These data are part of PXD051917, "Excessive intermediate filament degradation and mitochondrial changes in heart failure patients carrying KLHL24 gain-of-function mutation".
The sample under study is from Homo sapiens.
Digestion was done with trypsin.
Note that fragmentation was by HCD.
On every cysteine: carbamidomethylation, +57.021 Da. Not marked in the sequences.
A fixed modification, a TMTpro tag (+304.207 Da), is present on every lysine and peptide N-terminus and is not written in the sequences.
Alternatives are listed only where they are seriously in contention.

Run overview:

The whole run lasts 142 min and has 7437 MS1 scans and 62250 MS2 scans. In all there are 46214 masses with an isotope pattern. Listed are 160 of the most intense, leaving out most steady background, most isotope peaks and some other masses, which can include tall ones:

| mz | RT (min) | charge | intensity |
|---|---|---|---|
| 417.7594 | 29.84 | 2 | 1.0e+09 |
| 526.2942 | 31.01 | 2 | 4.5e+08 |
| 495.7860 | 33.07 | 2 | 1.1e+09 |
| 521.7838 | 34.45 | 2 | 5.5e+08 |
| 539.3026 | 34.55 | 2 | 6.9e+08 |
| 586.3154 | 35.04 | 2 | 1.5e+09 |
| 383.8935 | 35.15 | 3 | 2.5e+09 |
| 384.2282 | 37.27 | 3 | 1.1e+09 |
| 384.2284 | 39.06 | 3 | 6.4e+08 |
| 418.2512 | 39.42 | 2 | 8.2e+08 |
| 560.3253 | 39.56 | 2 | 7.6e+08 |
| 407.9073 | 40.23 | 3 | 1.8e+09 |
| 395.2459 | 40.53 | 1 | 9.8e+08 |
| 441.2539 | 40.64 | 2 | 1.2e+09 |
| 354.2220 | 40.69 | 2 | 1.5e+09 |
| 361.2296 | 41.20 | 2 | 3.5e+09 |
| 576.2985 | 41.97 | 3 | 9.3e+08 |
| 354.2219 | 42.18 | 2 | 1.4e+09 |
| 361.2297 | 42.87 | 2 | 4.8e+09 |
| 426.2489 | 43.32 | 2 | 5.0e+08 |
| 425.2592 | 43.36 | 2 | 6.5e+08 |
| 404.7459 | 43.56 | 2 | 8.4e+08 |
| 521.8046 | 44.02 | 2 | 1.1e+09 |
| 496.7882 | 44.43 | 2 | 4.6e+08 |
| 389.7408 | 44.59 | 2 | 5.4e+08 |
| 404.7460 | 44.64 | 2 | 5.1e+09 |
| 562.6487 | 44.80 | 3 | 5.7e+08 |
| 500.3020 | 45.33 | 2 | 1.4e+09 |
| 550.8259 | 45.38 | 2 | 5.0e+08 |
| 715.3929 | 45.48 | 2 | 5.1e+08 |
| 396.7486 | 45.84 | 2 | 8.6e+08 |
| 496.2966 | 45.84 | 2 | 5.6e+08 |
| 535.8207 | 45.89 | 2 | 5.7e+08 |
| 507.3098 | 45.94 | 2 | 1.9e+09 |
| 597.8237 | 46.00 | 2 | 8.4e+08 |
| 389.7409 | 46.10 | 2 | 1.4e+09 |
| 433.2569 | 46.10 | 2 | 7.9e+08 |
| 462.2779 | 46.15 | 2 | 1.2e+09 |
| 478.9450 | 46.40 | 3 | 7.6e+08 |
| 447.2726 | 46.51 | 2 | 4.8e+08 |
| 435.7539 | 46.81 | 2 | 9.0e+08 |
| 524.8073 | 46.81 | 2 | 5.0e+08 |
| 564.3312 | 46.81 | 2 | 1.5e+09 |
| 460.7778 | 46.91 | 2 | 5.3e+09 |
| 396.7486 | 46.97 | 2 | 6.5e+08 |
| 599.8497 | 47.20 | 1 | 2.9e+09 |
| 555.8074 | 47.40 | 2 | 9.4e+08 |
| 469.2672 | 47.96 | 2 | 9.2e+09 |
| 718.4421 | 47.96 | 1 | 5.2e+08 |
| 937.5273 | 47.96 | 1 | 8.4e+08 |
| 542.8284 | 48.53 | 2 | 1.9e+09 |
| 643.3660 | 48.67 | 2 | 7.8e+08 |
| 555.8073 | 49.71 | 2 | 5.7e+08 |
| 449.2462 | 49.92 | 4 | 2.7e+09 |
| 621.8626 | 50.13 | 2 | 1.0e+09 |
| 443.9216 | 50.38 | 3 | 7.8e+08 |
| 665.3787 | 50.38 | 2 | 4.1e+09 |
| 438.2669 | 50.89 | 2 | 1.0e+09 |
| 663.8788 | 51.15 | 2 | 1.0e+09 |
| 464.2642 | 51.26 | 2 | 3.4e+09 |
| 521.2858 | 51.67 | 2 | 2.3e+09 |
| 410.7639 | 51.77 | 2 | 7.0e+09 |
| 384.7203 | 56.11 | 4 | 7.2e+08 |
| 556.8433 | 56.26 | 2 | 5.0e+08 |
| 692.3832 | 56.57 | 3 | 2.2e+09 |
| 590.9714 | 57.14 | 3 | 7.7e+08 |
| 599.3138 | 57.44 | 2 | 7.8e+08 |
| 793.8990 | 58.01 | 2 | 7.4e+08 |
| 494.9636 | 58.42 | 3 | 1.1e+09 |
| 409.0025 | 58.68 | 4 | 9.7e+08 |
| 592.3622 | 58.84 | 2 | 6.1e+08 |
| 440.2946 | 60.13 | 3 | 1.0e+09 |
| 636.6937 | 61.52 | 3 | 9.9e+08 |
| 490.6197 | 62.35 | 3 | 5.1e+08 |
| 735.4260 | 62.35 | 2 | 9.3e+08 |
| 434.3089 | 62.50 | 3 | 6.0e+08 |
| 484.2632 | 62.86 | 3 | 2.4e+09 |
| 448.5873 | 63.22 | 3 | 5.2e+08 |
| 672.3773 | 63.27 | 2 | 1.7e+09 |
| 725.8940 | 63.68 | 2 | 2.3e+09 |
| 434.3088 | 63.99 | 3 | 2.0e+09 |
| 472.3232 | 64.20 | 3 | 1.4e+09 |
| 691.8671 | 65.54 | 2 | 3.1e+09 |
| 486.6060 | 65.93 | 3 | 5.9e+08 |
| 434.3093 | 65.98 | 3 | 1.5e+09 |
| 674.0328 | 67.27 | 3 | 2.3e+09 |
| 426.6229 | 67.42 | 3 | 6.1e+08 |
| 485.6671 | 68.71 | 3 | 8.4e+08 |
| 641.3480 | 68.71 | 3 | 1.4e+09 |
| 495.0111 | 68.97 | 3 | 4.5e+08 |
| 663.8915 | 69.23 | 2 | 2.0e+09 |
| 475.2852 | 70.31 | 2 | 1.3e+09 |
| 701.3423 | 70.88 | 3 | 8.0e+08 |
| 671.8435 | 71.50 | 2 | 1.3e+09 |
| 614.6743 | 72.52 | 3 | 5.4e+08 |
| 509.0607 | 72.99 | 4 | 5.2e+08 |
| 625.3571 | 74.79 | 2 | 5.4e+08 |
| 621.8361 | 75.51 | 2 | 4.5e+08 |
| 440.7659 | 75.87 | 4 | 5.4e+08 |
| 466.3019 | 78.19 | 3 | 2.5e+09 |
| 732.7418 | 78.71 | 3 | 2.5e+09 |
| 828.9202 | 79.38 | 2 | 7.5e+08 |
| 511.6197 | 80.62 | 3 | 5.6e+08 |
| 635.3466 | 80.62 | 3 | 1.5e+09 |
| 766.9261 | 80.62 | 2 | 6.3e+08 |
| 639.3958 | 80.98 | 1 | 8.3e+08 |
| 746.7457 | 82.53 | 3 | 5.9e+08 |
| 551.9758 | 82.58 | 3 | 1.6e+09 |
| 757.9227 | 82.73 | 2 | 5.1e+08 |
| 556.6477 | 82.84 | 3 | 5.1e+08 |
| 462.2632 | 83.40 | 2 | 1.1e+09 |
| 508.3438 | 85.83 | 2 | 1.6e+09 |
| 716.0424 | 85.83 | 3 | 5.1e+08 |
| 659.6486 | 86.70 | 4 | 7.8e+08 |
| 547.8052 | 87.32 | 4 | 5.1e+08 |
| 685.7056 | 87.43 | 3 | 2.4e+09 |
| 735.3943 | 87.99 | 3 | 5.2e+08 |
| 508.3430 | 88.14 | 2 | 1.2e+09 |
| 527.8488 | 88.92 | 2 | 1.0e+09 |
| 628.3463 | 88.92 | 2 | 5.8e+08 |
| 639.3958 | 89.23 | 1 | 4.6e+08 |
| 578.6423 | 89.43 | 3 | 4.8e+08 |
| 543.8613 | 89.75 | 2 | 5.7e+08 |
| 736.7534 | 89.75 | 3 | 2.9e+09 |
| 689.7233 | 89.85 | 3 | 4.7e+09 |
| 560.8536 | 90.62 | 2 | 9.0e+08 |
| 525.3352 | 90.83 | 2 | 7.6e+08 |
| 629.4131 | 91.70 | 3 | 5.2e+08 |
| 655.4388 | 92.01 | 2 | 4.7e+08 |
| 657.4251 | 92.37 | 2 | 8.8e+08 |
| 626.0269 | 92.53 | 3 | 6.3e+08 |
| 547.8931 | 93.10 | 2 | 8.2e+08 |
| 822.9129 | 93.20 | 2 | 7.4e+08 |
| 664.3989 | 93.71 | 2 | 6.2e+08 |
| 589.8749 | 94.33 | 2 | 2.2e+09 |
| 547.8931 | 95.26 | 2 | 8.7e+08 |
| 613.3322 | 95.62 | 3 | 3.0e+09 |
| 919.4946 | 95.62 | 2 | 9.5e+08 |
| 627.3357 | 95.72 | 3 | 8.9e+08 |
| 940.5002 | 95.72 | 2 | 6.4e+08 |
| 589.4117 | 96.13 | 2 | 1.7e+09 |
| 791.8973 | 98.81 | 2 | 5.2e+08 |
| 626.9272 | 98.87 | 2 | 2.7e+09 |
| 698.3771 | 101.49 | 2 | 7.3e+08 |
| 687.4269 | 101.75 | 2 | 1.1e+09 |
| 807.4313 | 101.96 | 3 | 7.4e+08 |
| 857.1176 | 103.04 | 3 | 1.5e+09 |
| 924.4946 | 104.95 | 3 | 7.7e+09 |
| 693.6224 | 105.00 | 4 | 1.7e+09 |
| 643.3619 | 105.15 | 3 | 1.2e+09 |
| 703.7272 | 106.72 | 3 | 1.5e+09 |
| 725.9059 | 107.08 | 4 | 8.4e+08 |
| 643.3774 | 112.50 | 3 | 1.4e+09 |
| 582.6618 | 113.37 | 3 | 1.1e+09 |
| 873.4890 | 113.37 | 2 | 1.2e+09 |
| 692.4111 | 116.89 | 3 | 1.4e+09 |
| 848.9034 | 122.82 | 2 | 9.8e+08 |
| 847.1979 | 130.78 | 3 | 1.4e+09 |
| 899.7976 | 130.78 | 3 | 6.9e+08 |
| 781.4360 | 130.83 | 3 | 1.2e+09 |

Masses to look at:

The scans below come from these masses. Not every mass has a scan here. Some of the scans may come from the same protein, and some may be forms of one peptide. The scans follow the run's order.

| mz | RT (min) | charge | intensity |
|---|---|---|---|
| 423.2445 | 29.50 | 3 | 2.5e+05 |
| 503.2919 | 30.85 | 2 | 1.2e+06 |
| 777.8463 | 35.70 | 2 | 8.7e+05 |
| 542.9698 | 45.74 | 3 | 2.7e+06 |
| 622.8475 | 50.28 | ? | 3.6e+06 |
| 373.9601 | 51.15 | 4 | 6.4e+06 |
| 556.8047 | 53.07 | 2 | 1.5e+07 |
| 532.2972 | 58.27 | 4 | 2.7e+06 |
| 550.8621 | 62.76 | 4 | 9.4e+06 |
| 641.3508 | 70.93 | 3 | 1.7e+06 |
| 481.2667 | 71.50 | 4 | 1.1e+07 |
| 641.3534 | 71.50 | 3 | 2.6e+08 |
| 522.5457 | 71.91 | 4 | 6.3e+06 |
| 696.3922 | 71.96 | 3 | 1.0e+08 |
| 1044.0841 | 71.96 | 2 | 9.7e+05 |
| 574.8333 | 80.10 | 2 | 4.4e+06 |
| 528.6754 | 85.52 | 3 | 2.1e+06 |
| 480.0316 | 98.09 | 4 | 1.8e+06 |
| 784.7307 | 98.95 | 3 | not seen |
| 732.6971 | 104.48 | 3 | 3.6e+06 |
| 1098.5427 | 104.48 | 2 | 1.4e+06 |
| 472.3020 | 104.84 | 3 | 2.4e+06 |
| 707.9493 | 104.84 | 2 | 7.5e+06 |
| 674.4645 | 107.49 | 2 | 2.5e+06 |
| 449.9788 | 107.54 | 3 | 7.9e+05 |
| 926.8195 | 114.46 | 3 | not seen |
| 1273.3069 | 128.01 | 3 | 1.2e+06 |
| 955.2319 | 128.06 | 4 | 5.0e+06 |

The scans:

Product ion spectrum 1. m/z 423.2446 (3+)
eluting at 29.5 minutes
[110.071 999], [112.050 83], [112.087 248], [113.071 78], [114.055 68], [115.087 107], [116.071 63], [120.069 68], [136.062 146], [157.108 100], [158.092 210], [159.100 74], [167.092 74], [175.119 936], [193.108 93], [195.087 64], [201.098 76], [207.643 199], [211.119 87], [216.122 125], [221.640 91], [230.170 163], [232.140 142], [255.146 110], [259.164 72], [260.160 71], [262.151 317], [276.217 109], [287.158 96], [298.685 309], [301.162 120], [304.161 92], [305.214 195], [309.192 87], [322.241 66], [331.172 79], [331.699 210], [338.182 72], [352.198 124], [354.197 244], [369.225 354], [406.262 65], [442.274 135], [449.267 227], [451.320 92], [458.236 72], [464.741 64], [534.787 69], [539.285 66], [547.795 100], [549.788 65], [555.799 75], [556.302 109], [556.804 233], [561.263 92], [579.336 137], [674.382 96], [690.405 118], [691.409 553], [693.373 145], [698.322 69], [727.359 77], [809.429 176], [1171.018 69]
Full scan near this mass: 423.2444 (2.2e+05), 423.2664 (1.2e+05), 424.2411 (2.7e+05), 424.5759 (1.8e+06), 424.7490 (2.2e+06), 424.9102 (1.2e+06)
Ions assigned: y1 175.119; y3 369.225; y5(2+) 298.685; b1 442.274; b1(2+) 221.640; y1-H2O 157.108; y1-NH3 158.092; y2-NH3 255.146; y3-NH3 352.198; y5-NH3 579.336; y6-H2O(2+) 354.197; y7-NH3 809.429; int. TEAR 458.236; immonium H 110.071; immonium R-NH3 112.087; intact tag 305.214
Potential peptides:
1. HTEARPPR, 90%
Protein: Isoform 3 of Coronin-7 (CORO7, P57737-3) (or a close relative)

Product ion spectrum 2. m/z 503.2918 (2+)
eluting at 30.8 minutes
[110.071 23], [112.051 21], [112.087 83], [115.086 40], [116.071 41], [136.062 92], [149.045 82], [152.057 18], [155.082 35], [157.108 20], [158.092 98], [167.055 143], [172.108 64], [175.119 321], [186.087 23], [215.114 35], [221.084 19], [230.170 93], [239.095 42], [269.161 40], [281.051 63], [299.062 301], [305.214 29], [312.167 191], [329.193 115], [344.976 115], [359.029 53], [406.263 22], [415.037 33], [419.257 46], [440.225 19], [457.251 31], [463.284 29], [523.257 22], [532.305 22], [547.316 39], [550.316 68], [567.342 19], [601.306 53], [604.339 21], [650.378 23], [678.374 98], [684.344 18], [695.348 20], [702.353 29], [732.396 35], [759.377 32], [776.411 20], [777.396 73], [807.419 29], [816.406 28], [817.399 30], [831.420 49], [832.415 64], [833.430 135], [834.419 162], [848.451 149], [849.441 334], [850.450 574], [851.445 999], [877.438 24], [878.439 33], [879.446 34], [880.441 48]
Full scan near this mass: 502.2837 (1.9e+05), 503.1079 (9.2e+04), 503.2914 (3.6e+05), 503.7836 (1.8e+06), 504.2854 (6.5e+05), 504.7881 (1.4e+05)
Ions assigned: y1 175.119; b1 419.257; b3 547.316; b5 732.396; y1-H2O 157.108; y1-NH3 158.092; immonium R-NH3 112.087; intact tag 305.214
Potential peptides:
1. NAGNAVR, 30%
2. other, 70%
Protein: N-lysine methyltransferase KMT5A (KMT5A, Q9NQR1), if the peptide is right

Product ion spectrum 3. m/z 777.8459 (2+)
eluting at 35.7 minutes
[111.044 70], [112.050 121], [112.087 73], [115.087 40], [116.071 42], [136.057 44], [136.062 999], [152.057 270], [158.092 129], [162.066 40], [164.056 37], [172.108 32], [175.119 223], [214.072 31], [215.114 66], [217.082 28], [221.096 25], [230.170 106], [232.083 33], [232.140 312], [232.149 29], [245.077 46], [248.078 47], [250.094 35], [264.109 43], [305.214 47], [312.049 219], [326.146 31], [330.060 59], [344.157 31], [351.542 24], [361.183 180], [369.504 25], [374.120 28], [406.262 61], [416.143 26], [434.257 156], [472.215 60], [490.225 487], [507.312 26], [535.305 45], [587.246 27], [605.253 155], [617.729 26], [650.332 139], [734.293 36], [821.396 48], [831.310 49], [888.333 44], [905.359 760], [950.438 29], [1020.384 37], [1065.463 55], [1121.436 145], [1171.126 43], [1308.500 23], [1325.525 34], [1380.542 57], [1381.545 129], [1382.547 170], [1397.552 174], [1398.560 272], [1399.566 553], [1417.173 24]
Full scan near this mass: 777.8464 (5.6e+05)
Ions assigned: y1 175.119; y2 232.140; y3 361.183; y4 490.225; y5 605.253; y6 734.293; y8 905.359; y9 1020.384; y10 1121.436; b1 434.257; b2 535.305; b3 650.332; b5 821.396; b6 950.438; b7 1065.463; y1-NH3 158.092; y2-NH3 215.114; y3-NH3 344.157; y4-H2O 472.215; y5-H2O 587.246; y7-NH3 831.310; y8-NH3 888.333; a1 406.262; a2 507.312; int. TN[+0.9840] 217.082; int. ED 245.077; int. EDE 374.120; int. N[+0.9840]GNE 416.143; immonium R-NH3 112.087; intact tag 305.214
Potential peptides:
1. ETN[+0.9840]GNEDEEGR, 99%
Protein: Probable ATP-dependent RNA helicase DDX23 (DDX23, Q9BUQ8)

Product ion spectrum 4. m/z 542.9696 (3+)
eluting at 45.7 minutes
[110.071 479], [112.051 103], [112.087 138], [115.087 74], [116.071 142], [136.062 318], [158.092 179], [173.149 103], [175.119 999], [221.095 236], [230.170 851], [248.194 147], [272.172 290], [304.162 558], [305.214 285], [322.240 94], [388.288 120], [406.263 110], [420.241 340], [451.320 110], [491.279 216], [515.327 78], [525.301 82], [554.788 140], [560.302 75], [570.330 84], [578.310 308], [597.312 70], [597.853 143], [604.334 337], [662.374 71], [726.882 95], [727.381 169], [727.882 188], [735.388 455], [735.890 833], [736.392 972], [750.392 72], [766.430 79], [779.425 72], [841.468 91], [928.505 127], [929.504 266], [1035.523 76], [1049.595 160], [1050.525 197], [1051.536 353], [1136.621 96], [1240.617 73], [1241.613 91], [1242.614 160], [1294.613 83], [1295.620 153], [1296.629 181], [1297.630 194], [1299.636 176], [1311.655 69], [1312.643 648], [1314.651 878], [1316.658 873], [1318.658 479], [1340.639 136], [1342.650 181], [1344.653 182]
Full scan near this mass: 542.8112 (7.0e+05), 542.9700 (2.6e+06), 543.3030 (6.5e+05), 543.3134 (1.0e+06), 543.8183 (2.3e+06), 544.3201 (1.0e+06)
Ions assigned: y1 175.119; y2 304.162; y6 1049.595; y6(2+) 525.301; y7 1136.621; y8(2+) 604.334; b1 420.241; b2 491.279; b3 578.310; b6(2+) 597.853; b7(2+) 662.374; y1-NH3 158.092; b3-H2O 560.302; immonium R-NH3 112.087; intact tag 305.214
Potential peptides:
1. DASPSKEER, 99%
Protein: Probable ATP-dependent RNA helicase DDX23 (DDX23, Q9BUQ8)

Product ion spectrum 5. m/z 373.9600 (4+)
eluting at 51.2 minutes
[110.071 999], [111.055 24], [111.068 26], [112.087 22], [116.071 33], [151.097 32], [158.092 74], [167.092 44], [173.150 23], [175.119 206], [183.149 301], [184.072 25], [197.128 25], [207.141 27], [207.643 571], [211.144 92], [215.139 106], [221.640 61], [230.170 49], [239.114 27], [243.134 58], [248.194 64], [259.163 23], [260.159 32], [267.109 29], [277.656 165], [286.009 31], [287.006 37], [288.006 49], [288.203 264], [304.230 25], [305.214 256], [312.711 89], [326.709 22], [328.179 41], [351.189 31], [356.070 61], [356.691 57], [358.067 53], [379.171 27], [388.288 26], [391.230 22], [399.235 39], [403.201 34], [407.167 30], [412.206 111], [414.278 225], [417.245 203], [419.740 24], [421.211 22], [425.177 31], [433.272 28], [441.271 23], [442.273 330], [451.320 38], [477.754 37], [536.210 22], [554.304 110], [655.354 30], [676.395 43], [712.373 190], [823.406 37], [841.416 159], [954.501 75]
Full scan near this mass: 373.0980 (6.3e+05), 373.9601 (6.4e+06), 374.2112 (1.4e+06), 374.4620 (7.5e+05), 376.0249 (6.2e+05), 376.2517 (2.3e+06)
Ions assigned: y1 175.119; y2 288.203; y3 417.245; y4 554.304; y4(2+) 277.656; y5 655.354; y5(2+) 328.179; y6 712.373; y6(2+) 356.691; y7 841.416; y7(2+) 421.211; y8 954.501; y8(2+) 477.754; y9(3+) 351.189; b1 442.273; b1(2+) 221.640; b3(2+) 326.709; b4(2+) 391.230; b5(2+) 419.740; y1-NH3 158.092; y3-H2O 399.235; y7-H2O 823.406; y7-H2O(2+) 412.206; a1 414.278; int. PL-CO 183.149; int. PL 211.144; int. LE-CO 215.139; int. TH 239.114; int. LE 243.134; int. HE 267.109; int. EGTH 425.177; immonium H 110.071; immonium R-NH3 112.087; intact tag 305.214
Potential peptides:
1. HPLEGTHELR, 99%
Protein: Zinc finger CCCH domain-containing protein 7A (ZC3H7A, Q8IWR0)

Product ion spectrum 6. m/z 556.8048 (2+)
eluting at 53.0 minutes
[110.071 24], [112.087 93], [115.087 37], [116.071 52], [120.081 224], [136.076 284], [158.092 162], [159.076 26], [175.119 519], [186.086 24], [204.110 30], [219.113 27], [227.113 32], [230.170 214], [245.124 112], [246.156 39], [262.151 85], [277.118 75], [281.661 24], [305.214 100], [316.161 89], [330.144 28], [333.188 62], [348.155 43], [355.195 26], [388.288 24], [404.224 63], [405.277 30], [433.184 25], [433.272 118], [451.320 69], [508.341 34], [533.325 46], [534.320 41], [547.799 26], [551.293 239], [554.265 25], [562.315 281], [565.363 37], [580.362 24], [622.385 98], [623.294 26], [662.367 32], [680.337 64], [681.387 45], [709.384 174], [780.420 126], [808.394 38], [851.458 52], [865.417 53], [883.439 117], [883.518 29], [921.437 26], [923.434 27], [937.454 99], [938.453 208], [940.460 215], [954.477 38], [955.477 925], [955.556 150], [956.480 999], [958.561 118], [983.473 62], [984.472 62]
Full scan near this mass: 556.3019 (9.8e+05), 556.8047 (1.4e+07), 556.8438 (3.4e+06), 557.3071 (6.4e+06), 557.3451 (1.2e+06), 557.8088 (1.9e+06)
Ions assigned: y1 175.119; y2 262.151; y3 333.188; y4 404.224; y5 551.293; y6 680.337; b1 433.272; b2 562.315; b3 709.384; b4 780.420; b5 851.458; y1-NH3 158.092; y2-NH3 245.124; y3-NH3 316.161; a1 405.277; a2 534.320; a3 681.387; precursor-H2O(2+) 547.799; int. EFA-H2O 330.144; int. EFA 348.155; immonium R-NH3 112.087; immonium F 120.081; intact tag 305.214
Potential peptides:
1. QEFAASR, 99%
Protein: Isoform 3 of Coronin-7 (CORO7, P57737-3) (or a close relative)

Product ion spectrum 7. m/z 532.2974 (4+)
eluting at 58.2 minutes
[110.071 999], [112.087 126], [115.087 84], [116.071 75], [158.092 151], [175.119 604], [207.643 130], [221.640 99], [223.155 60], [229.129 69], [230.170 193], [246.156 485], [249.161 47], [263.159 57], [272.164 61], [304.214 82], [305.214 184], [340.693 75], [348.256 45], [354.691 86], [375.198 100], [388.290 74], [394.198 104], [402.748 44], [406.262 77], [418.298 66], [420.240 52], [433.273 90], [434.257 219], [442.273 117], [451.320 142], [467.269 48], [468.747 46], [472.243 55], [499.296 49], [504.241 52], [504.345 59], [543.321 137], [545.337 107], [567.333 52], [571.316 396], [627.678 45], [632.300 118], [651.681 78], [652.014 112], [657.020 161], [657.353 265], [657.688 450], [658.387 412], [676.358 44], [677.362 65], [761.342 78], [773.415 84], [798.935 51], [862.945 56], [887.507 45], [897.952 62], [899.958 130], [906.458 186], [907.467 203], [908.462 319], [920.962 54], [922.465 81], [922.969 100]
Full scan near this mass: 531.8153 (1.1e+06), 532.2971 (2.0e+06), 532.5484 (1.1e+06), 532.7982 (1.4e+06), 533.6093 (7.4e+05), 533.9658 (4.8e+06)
Ions assigned: y1 175.119; y2 246.156; y3 375.198; y4 504.241; y5 632.300; y6 761.342; b4(2+) 402.748; b5(2+) 467.269; b10(3+) 627.678; y1-NH3 158.092; y2-NH3 229.129; b2-NH3 545.337; immonium R-NH3 112.087; intact tag 305.214
Potential peptides:
1. RTLEEKEQEEAR, 98%
Protein: Probable ATP-dependent RNA helicase DDX23 (DDX23, Q9BUQ8)

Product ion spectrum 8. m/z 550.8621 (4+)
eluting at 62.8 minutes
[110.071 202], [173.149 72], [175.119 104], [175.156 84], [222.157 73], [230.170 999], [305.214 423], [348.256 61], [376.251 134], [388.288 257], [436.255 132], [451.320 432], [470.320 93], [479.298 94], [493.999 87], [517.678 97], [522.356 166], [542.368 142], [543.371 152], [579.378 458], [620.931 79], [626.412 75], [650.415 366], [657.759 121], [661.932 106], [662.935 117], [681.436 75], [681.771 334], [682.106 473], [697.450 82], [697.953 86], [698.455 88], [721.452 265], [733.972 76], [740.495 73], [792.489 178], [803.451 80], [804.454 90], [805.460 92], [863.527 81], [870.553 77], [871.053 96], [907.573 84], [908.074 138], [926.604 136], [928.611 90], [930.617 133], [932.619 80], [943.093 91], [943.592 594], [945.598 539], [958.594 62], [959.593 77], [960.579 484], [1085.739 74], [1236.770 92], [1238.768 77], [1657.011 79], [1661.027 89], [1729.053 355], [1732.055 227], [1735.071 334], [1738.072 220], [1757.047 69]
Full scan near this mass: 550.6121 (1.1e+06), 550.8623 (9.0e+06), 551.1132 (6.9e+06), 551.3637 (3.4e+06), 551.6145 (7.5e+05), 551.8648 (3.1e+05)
Ions assigned: y1 451.320; y2 522.356; y3 579.378; y4 650.415; y5 721.452; y6 792.489; y7 863.527; y8 960.579; b1 376.251; b3(2+) 620.931; b5(3+) 470.320; b6(2+) 740.495; b6(3+) 493.999; b7(3+) 517.678; a1 348.256; intact tag 305.214
Potential peptides:
1. AKKPAAAAGAK, 99%
Protein: Histone H1.4 (H1-4, P10412)

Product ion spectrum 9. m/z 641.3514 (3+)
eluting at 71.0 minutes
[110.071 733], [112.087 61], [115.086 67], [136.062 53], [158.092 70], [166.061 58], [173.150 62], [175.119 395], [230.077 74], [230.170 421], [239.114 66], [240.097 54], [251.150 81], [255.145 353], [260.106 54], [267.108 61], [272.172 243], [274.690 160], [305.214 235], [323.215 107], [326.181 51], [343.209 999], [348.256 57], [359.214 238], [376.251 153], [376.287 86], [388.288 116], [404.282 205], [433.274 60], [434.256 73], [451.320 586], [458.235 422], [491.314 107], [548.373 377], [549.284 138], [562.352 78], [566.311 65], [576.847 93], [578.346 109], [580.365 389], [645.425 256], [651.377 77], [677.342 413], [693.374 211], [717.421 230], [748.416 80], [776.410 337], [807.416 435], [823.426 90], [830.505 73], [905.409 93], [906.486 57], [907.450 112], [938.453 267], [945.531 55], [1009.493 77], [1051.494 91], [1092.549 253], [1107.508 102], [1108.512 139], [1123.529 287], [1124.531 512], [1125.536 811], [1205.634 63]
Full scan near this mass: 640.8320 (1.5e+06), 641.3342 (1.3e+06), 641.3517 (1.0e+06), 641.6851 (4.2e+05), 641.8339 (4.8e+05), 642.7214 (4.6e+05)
Ions assigned: y1 451.320; y2 580.365; y3 717.421; y3(2+) 359.214; y4 830.505; y5 945.531; b1 404.282; b2 491.314; b3 578.346; b4 693.374; b5 807.416; b6 906.486; b8 1092.549; b9 1205.634; y2-H2O 562.352; a1 376.287; immonium H 110.071; intact tag 305.214
Potential peptides:
1. VSSDNVADLHEK, 99%
Protein: Proteasome subunit beta type-5 (PSMB5, P28074)

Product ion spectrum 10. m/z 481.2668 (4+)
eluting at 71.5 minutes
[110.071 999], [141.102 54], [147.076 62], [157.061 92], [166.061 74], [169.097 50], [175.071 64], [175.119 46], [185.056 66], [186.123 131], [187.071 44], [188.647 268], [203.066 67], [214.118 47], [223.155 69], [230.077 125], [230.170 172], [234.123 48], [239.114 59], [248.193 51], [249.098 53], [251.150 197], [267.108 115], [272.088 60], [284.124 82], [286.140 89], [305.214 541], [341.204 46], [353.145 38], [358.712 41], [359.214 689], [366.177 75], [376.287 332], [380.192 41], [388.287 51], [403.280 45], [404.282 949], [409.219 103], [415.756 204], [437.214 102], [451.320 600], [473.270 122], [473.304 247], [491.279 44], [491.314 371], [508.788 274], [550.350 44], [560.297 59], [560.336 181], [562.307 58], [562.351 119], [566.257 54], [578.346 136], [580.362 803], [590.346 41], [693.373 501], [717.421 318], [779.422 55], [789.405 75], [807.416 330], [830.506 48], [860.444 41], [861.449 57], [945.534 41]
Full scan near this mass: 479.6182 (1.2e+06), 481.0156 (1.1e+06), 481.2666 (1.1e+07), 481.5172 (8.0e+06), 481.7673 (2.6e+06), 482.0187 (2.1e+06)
Same neutral mass as scan 9, at another charge and at about the same time. Shared peaks include that scan's b4, b5, y1, y2, y3, y3(2+), y4 and y5.
Ions assigned: y1 451.320; y2 580.362; y3 717.421; y3(2+) 359.214; y4 830.506; y4(2+) 415.756; y5 945.534; y5(2+) 473.270; y6(2+) 508.788; b1 404.282; b2 491.314; b3 578.346; b4 693.373; b5 807.416; y2-H2O 562.351; b2-H2O 473.304; b3-H2O 560.336; b5-H2O 789.405; a1 376.287; a3 550.350; a5 779.422; int. SS-CO 147.076; int. SS-H2O 157.061; int. SS 175.071; int. SD-H2O 185.056; int. NV-CO 186.123; int. AD 187.071; int. SD 203.066; int. NV 214.118; int. LH-CO 223.155; int. DN 230.077; int. HE-CO 239.114; int. HE-H2O 249.098; int. LH 251.150; int. HE 267.108; int. VAD 286.140; int. DLH 366.177; int. LHE 380.192; int. ADLH 437.214; immonium H 110.071; intact tag 305.214
Potential peptides:
1. VSSDNVADLHEK, 99%
Protein: Proteasome subunit beta type-5 (PSMB5, P28074)

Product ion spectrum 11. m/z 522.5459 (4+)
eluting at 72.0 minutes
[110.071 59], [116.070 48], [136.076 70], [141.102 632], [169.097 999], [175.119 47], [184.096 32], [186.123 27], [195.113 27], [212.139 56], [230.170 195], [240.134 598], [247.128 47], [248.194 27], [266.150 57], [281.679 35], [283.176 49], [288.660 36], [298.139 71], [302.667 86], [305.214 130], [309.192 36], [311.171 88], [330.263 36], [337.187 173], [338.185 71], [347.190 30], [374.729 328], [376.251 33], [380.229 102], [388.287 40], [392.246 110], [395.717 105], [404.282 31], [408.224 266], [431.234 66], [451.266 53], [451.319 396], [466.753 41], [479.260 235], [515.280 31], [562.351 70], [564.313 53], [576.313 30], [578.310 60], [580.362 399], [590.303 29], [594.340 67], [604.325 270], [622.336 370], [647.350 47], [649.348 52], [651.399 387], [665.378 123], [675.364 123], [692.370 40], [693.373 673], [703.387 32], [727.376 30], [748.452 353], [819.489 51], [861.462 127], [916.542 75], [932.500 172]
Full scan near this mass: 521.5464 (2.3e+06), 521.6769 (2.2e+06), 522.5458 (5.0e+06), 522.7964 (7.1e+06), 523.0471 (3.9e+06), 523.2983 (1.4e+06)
Ions assigned: y1 451.319; y2 580.362; y3 651.399; y4 748.452; y4(2+) 374.729; y5 819.489; y6 916.542; b1 392.246; b3 622.336; b4 693.373; b6 861.462; b7 932.500; y2-H2O 562.351; y2-H2O(2+) 281.679; b3-H2O 604.325; b4-H2O 675.364; a3 594.340; a4 665.378; int. AP-CO 141.102; int. AP 169.097; int. APA 240.134; int. PAP 266.150; int. PAE 298.139; int. APAA 311.171; int. PAAP 337.187; int. PAAPA 408.224; int. PAAPAA 479.260; intact tag 305.214
Potential peptides:
1. SETAPAAPAAPAPAEK, 98%
Protein: Histone H1.4 (H1-4, P10412)

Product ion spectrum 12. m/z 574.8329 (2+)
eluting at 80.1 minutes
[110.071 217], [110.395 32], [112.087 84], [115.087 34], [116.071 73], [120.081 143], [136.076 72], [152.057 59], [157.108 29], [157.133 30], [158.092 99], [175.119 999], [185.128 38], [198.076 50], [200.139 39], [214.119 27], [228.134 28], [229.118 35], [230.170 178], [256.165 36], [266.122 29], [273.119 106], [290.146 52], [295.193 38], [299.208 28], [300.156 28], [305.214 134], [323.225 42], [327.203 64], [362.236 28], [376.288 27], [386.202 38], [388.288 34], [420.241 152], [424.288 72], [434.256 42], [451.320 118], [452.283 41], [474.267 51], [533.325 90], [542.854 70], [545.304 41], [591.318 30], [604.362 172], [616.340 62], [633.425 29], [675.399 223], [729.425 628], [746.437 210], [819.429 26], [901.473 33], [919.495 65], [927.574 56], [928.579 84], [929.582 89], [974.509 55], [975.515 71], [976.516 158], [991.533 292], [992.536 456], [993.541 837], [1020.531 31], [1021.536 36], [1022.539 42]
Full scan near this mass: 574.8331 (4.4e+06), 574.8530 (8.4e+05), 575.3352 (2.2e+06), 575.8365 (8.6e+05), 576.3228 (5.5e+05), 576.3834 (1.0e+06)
Ions assigned: y1 175.119; y2 290.146; y4 474.267; y5 545.304; y6 616.340; y7 729.425; b1 420.241; b2 533.325; b3 604.362; b4 675.399; b5 746.437; y1-H2O 157.108; y1-NH3 158.092; y2-NH3 273.119; y3-NH3 386.202; int. LA-CO 157.133; int. LA 185.128; int. AAA 214.119; int. ID 229.118; int. LAA 256.165; int. AID 300.156; int. LAAA 327.203; immonium R-NH3 112.087; intact tag 305.214
Potential peptides:
1. DLAAAIDR, 99%
Protein: Probable arginine--tRNA ligase, mitochondrial (RARS2, Q5T160)

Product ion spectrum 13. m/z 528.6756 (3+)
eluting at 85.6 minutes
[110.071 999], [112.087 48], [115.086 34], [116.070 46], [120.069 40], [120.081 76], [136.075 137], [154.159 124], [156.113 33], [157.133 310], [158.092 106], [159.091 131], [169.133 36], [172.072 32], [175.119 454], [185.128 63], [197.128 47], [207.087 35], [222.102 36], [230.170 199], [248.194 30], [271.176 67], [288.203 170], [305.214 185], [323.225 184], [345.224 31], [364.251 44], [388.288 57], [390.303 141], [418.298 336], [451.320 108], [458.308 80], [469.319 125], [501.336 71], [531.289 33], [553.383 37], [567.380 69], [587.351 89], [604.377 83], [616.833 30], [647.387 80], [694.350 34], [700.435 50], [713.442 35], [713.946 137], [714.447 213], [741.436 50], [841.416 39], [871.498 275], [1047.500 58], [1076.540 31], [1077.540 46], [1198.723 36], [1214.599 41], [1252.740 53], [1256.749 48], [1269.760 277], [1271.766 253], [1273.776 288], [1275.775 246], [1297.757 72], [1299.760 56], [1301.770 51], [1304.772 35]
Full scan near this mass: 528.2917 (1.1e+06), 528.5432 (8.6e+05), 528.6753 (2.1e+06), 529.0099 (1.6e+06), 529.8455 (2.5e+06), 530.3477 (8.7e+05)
Ions assigned: y1 175.119; y2 288.203; y5 647.387; b1 418.298; b3(2+) 469.319; b5(2+) 567.380; y1-NH3 158.092; y2-NH3 271.176; a1 390.303; immonium R-NH3 112.087; immonium Y 136.075; intact tag 305.214
Potential peptides:
1. LSKPVYLR, 99%
Protein: LYR motif-containing protein 1 (LYRM1, O43325)

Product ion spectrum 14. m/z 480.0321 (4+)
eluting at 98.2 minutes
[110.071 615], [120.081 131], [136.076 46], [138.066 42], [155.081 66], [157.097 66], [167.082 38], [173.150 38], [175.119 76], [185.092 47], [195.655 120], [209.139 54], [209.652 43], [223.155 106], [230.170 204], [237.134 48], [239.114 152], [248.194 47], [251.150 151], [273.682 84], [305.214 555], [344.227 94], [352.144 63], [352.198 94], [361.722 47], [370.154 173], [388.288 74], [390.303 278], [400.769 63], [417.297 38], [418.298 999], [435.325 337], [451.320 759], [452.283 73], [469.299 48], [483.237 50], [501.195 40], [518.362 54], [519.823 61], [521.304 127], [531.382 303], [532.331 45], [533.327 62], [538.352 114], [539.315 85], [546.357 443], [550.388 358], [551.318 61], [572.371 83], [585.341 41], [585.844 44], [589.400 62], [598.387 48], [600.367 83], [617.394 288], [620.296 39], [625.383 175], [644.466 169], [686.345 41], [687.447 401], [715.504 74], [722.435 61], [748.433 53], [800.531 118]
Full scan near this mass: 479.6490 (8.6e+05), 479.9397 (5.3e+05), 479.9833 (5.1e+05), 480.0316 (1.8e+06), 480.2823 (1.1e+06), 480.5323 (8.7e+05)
Ions assigned: y1 451.320; y2 550.388; y3 687.447; y3(2+) 344.227; y4 800.531; y4(2+) 400.769; y5(2+) 469.299; y6(2+) 519.823; y7(2+) 585.341; b1 418.298; b2 546.357; b3 617.394; b4 748.433; b3-NH3 600.367; a1 390.303; a2 518.362; a3 589.400; int. HV-CO 209.139; int. HL-CO 223.155; int. HV 237.134; int. TH 239.114; int. HL 251.150; int. MTH-H2O 352.144; int. THL 352.198; int. MTH 370.154; int. MTHL 483.237; int. MMTH 501.195; immonium H 110.071; intact tag 305.214; y7(2+)+i 585.844
Potential peptides:
1. LQAMMTHLHVK, 99%
Protein: Forkhead box protein P1 (FOXP1, Q9H334)

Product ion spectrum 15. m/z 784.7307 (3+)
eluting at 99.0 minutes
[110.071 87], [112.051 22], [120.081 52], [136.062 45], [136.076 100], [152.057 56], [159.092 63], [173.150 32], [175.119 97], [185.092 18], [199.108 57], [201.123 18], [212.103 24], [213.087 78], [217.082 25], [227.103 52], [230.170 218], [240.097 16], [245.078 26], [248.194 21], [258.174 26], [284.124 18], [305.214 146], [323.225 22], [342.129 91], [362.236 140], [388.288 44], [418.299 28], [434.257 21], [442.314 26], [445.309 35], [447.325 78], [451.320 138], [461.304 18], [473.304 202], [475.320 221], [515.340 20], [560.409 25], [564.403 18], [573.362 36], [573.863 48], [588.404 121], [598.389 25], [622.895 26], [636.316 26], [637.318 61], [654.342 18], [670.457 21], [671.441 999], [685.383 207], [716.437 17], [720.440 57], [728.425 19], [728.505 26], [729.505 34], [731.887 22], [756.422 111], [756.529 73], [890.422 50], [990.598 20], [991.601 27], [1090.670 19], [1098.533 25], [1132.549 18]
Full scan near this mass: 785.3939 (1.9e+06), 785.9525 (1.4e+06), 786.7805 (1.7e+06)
Ions assigned: y1 175.119; y4 515.340; y4(2+) 258.174; y12(2+) 731.887; b1 362.236; b5 890.422; b7 1132.549; immonium Y 136.076; intact tag 305.214
Potential peptides:
1. GYSYDLEVEQAYDLARR, 90%
Protein: Proteasome subunit beta type-5 (PSMB5, P28074)

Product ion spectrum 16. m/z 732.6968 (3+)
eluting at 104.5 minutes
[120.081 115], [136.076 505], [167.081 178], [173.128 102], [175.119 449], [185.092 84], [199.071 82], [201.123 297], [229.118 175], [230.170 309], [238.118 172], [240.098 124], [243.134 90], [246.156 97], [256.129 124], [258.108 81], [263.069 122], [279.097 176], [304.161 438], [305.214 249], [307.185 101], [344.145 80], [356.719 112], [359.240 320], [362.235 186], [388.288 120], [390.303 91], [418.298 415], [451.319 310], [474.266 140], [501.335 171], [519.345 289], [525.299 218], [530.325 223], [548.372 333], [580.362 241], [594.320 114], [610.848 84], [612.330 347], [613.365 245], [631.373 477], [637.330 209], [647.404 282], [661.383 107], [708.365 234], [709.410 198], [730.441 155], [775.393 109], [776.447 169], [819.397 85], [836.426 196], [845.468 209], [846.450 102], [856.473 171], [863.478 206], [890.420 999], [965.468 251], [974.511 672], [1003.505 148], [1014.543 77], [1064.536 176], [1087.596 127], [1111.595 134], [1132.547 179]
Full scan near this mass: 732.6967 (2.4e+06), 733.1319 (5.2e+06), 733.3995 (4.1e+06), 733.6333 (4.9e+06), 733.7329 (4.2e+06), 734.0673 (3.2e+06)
Compared with scan 15, this peptide measures about 156.10 Da lighter. The peaks in common include scan 15's b1, b5, b7 and y1. Shifted by that mass: scan 15's y4 to 359.240 (y3 here).
Ions assigned: y1 175.119; y2 246.156; y3 359.240; y4 474.266; y5 637.330; y6 708.365; y7 836.426; y8 965.468; y9 1064.536; b1 362.235; b2 525.299; b3 612.330; b4 775.393; b5 890.420; b6 1003.505; b7 1132.547; y7-NH3 819.397; b3-H2O 594.320; immonium Y 136.076; intact tag 305.214
Potential peptides:
1. GYSYDLEVEQAYDLAR, 99%
Protein: Proteasome subunit beta type-5 (PSMB5, P28074)
Probably mixed in: GPATVEDLPSAFEEK, 3+, precursor 733.40. Ions: y1 451.319; b3 530.325; y2 580.362; b4 631.373; y3 709.410; b5 730.441; y4 856.473; b7 974.511; y6 1014.543; b8 1087.596; y7 1111.595

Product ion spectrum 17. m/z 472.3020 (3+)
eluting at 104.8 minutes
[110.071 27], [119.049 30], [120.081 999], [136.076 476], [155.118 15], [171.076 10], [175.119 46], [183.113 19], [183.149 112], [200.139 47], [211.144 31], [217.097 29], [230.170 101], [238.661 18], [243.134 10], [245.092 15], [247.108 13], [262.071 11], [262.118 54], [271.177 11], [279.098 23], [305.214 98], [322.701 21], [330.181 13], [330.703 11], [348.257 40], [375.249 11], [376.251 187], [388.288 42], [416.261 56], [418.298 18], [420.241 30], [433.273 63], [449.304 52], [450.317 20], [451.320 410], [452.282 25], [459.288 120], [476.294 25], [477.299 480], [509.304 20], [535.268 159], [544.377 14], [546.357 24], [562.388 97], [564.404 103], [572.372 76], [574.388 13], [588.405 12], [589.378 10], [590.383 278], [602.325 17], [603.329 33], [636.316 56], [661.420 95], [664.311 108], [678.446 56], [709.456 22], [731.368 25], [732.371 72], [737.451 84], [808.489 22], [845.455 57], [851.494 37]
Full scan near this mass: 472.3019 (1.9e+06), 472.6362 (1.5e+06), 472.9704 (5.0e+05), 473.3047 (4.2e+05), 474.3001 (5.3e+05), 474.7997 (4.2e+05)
Ions assigned: y1 451.320; y2 564.404; y3 678.446; b1 376.251; b2 477.299; b3 590.383; b4 737.451; b5 851.494; y3-NH3 661.420; y4-NH3 808.489; b2-H2O 459.288; b3-H2O 572.372; a1 348.257; a2 449.304; a3 562.388; a4 709.456; int. FN 262.118; immonium F 120.081; intact tag 305.214
Potential peptides:
1. ATIFNLK, 99%
Protein: Eukaryotic translation initiation factor 2A (EIF2A, Q9BY44)

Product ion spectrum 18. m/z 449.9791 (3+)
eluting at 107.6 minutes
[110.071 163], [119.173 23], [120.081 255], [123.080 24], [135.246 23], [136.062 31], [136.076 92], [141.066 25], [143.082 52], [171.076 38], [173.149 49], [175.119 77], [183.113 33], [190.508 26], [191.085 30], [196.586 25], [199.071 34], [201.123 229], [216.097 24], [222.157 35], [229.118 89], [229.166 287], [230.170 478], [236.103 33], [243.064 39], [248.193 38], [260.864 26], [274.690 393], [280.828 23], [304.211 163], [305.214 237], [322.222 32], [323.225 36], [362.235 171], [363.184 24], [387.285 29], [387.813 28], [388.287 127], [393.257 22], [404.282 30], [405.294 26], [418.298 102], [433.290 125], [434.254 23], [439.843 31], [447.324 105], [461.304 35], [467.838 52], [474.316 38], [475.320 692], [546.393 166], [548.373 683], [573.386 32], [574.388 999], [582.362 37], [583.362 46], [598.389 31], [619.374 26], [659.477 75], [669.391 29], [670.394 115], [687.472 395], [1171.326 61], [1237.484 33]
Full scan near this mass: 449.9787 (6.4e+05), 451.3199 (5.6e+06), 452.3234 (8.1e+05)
Ions assigned: y2 548.373; y2(2+) 274.690; b1 362.235; b2 475.320; b3 574.388; b4 687.472; a2 447.324; a3 546.393; a4 659.477; intact tag 305.214
Potential peptides:
1. GLVLLPK, 85%
2. other, 15%
Protein: Isoform 3 of Coronin-7 (CORO7, P57737-3) (or a close relative)

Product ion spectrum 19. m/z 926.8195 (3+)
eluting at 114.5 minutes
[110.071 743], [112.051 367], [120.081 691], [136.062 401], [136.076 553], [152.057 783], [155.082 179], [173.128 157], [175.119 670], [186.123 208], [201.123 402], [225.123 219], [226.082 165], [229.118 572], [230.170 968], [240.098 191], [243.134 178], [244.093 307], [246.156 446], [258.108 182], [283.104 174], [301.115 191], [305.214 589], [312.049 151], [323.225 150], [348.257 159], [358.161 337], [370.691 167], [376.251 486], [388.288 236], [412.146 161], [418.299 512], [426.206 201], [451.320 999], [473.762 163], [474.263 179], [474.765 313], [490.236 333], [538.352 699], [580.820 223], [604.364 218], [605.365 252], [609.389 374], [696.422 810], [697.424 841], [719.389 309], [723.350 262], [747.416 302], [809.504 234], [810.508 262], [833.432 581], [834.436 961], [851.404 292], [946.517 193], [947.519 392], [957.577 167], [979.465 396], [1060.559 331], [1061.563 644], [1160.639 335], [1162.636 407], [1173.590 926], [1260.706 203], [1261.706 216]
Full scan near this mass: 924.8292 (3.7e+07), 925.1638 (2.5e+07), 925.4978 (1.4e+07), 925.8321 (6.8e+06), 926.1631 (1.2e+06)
Ions assigned: y1 175.119; y7 747.416; y11 1173.590; b4 723.350; b5 851.404; b6 979.465; immonium F 120.081; intact tag 305.214
Potential peptides:
1. TDSDQQISILTVPAEEPGTFAVR, 90%
Protein: Rab proteins geranylgeranyltransferase component A 1 (CHM, P24386)

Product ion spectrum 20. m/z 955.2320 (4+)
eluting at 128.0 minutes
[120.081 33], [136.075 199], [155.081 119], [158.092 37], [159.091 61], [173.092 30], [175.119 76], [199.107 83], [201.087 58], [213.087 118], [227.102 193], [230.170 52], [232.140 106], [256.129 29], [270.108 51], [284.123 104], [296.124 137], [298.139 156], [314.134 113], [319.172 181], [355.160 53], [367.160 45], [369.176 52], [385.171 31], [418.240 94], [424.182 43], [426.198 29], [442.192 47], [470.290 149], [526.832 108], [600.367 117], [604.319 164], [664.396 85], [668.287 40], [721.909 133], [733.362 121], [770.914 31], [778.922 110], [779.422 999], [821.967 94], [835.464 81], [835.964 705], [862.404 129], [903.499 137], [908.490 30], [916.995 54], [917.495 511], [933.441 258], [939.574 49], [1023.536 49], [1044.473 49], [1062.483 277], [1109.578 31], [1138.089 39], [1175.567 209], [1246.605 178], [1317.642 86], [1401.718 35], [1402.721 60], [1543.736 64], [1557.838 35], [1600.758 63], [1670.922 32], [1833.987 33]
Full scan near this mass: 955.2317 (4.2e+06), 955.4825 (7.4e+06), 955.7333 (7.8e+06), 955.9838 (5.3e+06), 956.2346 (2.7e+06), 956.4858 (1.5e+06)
Ions assigned: y1 175.119; y2 232.140; y3 319.172; y4 418.240; y5 604.319; y6 733.362; y7 862.404; y8 933.441; y9 1062.483; y10 1175.567; y11 1246.605; y12 1317.642; y14 1543.736; y15 1600.758; b3 939.574; b3(2+) 470.290; b4(2+) 526.832; b5(2+) 600.367; b6(2+) 664.396; b7(2+) 721.909; b8 1557.838; b8(2+) 779.422; b9 1670.922; b9(2+) 835.964; b10 1833.987; b10(2+) 917.495; b12(2+) 1023.536; b14(2+) 1109.578; b15(2+) 1138.089; y1-NH3 158.092; y9-H2O 1044.473; b8-NH3(2+) 770.914; b10-H2O(2+) 908.490; int. GP 155.081; int. TA 173.092; int. PE-CO 199.107; int. EA 201.087; int. PD 213.087; int. PE 227.102; int. GPE 284.123; int. PDT-H2O 296.124; int. PEA 298.139; int. PDT 314.134; int. AGPE 355.160; int. PEAA 369.176; int. PDTA 385.171; int. PDTAG 442.192; immonium F 120.081; immonium Y 136.075; immonium W 159.091
Potential peptides:
1. KSDLFQDDLYPDTAGPEAALEAEEWVSGR, 99%
Protein: Coronin-1B (CORO1B, Q9BR76)

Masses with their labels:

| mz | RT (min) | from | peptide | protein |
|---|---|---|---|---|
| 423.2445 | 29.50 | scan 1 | HTEARPPR | CORO7 (or a close relative) |
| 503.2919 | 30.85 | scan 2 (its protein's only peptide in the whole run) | NAGNAVR (only a guess) | KMT5A, if the peptide is right (rests on one peptide) |
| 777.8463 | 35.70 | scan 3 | ETN[+0.9840]GNEDEEGR | DDX23 |
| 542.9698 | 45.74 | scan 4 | DASPSKEER | DDX23 |
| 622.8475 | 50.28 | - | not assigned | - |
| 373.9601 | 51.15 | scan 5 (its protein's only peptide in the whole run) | HPLEGTHELR | ZC3H7A (rests on one peptide) |
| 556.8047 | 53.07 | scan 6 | QEFAASR | CORO7 (or a close relative) |
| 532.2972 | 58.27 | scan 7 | RTLEEKEQEEAR | DDX23 |
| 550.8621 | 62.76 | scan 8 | AKKPAAAAGAK | H1-4 |
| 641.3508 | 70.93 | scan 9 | VSSDNVADLHEK | PSMB5 |
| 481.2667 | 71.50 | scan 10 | VSSDNVADLHEK | PSMB5 |
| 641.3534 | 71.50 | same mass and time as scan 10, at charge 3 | VSSDNVADLHEK | PSMB5 |
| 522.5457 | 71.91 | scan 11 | SETAPAAPAAPAPAEK | H1-4 |
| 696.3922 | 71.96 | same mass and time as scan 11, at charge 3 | SETAPAAPAAPAPAEK | H1-4 |
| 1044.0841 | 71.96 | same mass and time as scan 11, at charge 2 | SETAPAAPAAPAPAEK | H1-4 |
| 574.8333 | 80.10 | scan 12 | DLAAAIDR | RARS2 |
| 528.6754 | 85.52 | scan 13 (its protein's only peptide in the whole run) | LSKPVYLR | LYRM1 (rests on one peptide) |
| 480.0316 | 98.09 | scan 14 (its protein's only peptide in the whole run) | LQAMMTHLHVK | FOXP1 (rests on one peptide) |
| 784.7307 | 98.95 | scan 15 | GYSYDLEVEQAYDLARR | PSMB5 |
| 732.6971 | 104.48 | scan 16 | GYSYDLEVEQAYDLAR | PSMB5 |
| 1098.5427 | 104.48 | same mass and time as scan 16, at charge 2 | GYSYDLEVEQAYDLAR | PSMB5 |
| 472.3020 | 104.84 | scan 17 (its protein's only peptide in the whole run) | ATIFNLK | EIF2A (rests on one peptide) |
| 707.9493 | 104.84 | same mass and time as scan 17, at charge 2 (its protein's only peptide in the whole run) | ATIFNLK | EIF2A (rests on one peptide) |
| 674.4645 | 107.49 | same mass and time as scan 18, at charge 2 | GLVLLPK | CORO7 (or a close relative) |
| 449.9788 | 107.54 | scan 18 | GLVLLPK | CORO7 (or a close relative) |
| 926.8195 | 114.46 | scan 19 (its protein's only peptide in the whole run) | TDSDQQISILTVPAEEPGTFAVR | CHM (rests on one peptide) |
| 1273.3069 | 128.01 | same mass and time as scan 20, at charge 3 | KSDLFQDDLYPDTAGPEAALEAEEWVSGR | CORO1B |
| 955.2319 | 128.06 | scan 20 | KSDLFQDDLYPDTAGPEAALEAEEWVSGR | CORO1B |

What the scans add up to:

- Scans 1, 6 and 18: 3 peptides of Isoform 3 of Coronin-7 (CORO7, P57737-3). These scans cover residues 11-18, 781-787 and 949-955 of its 1048 residues. Each could also come from a close relative.
- Scans 3, 4 and 7: 3 peptides of Probable ATP-dependent RNA helicase DDX23 (DDX23, Q9BUQ8). These scans cover residues 12-20, 224-234 and 328-339 of its 820 residues.
- Scans 8 and 11: 2 peptides of Histone H1.4 (H1-4, P10412). These scans cover residues 2-17 and 158-168 of its 219 residues.
- Scans 9, 10, 15 and 16: 3 peptides of Proteasome subunit beta type-5 (PSMB5, P28074). These scans cover residues 201-217 and 246-257 of its 263 residues.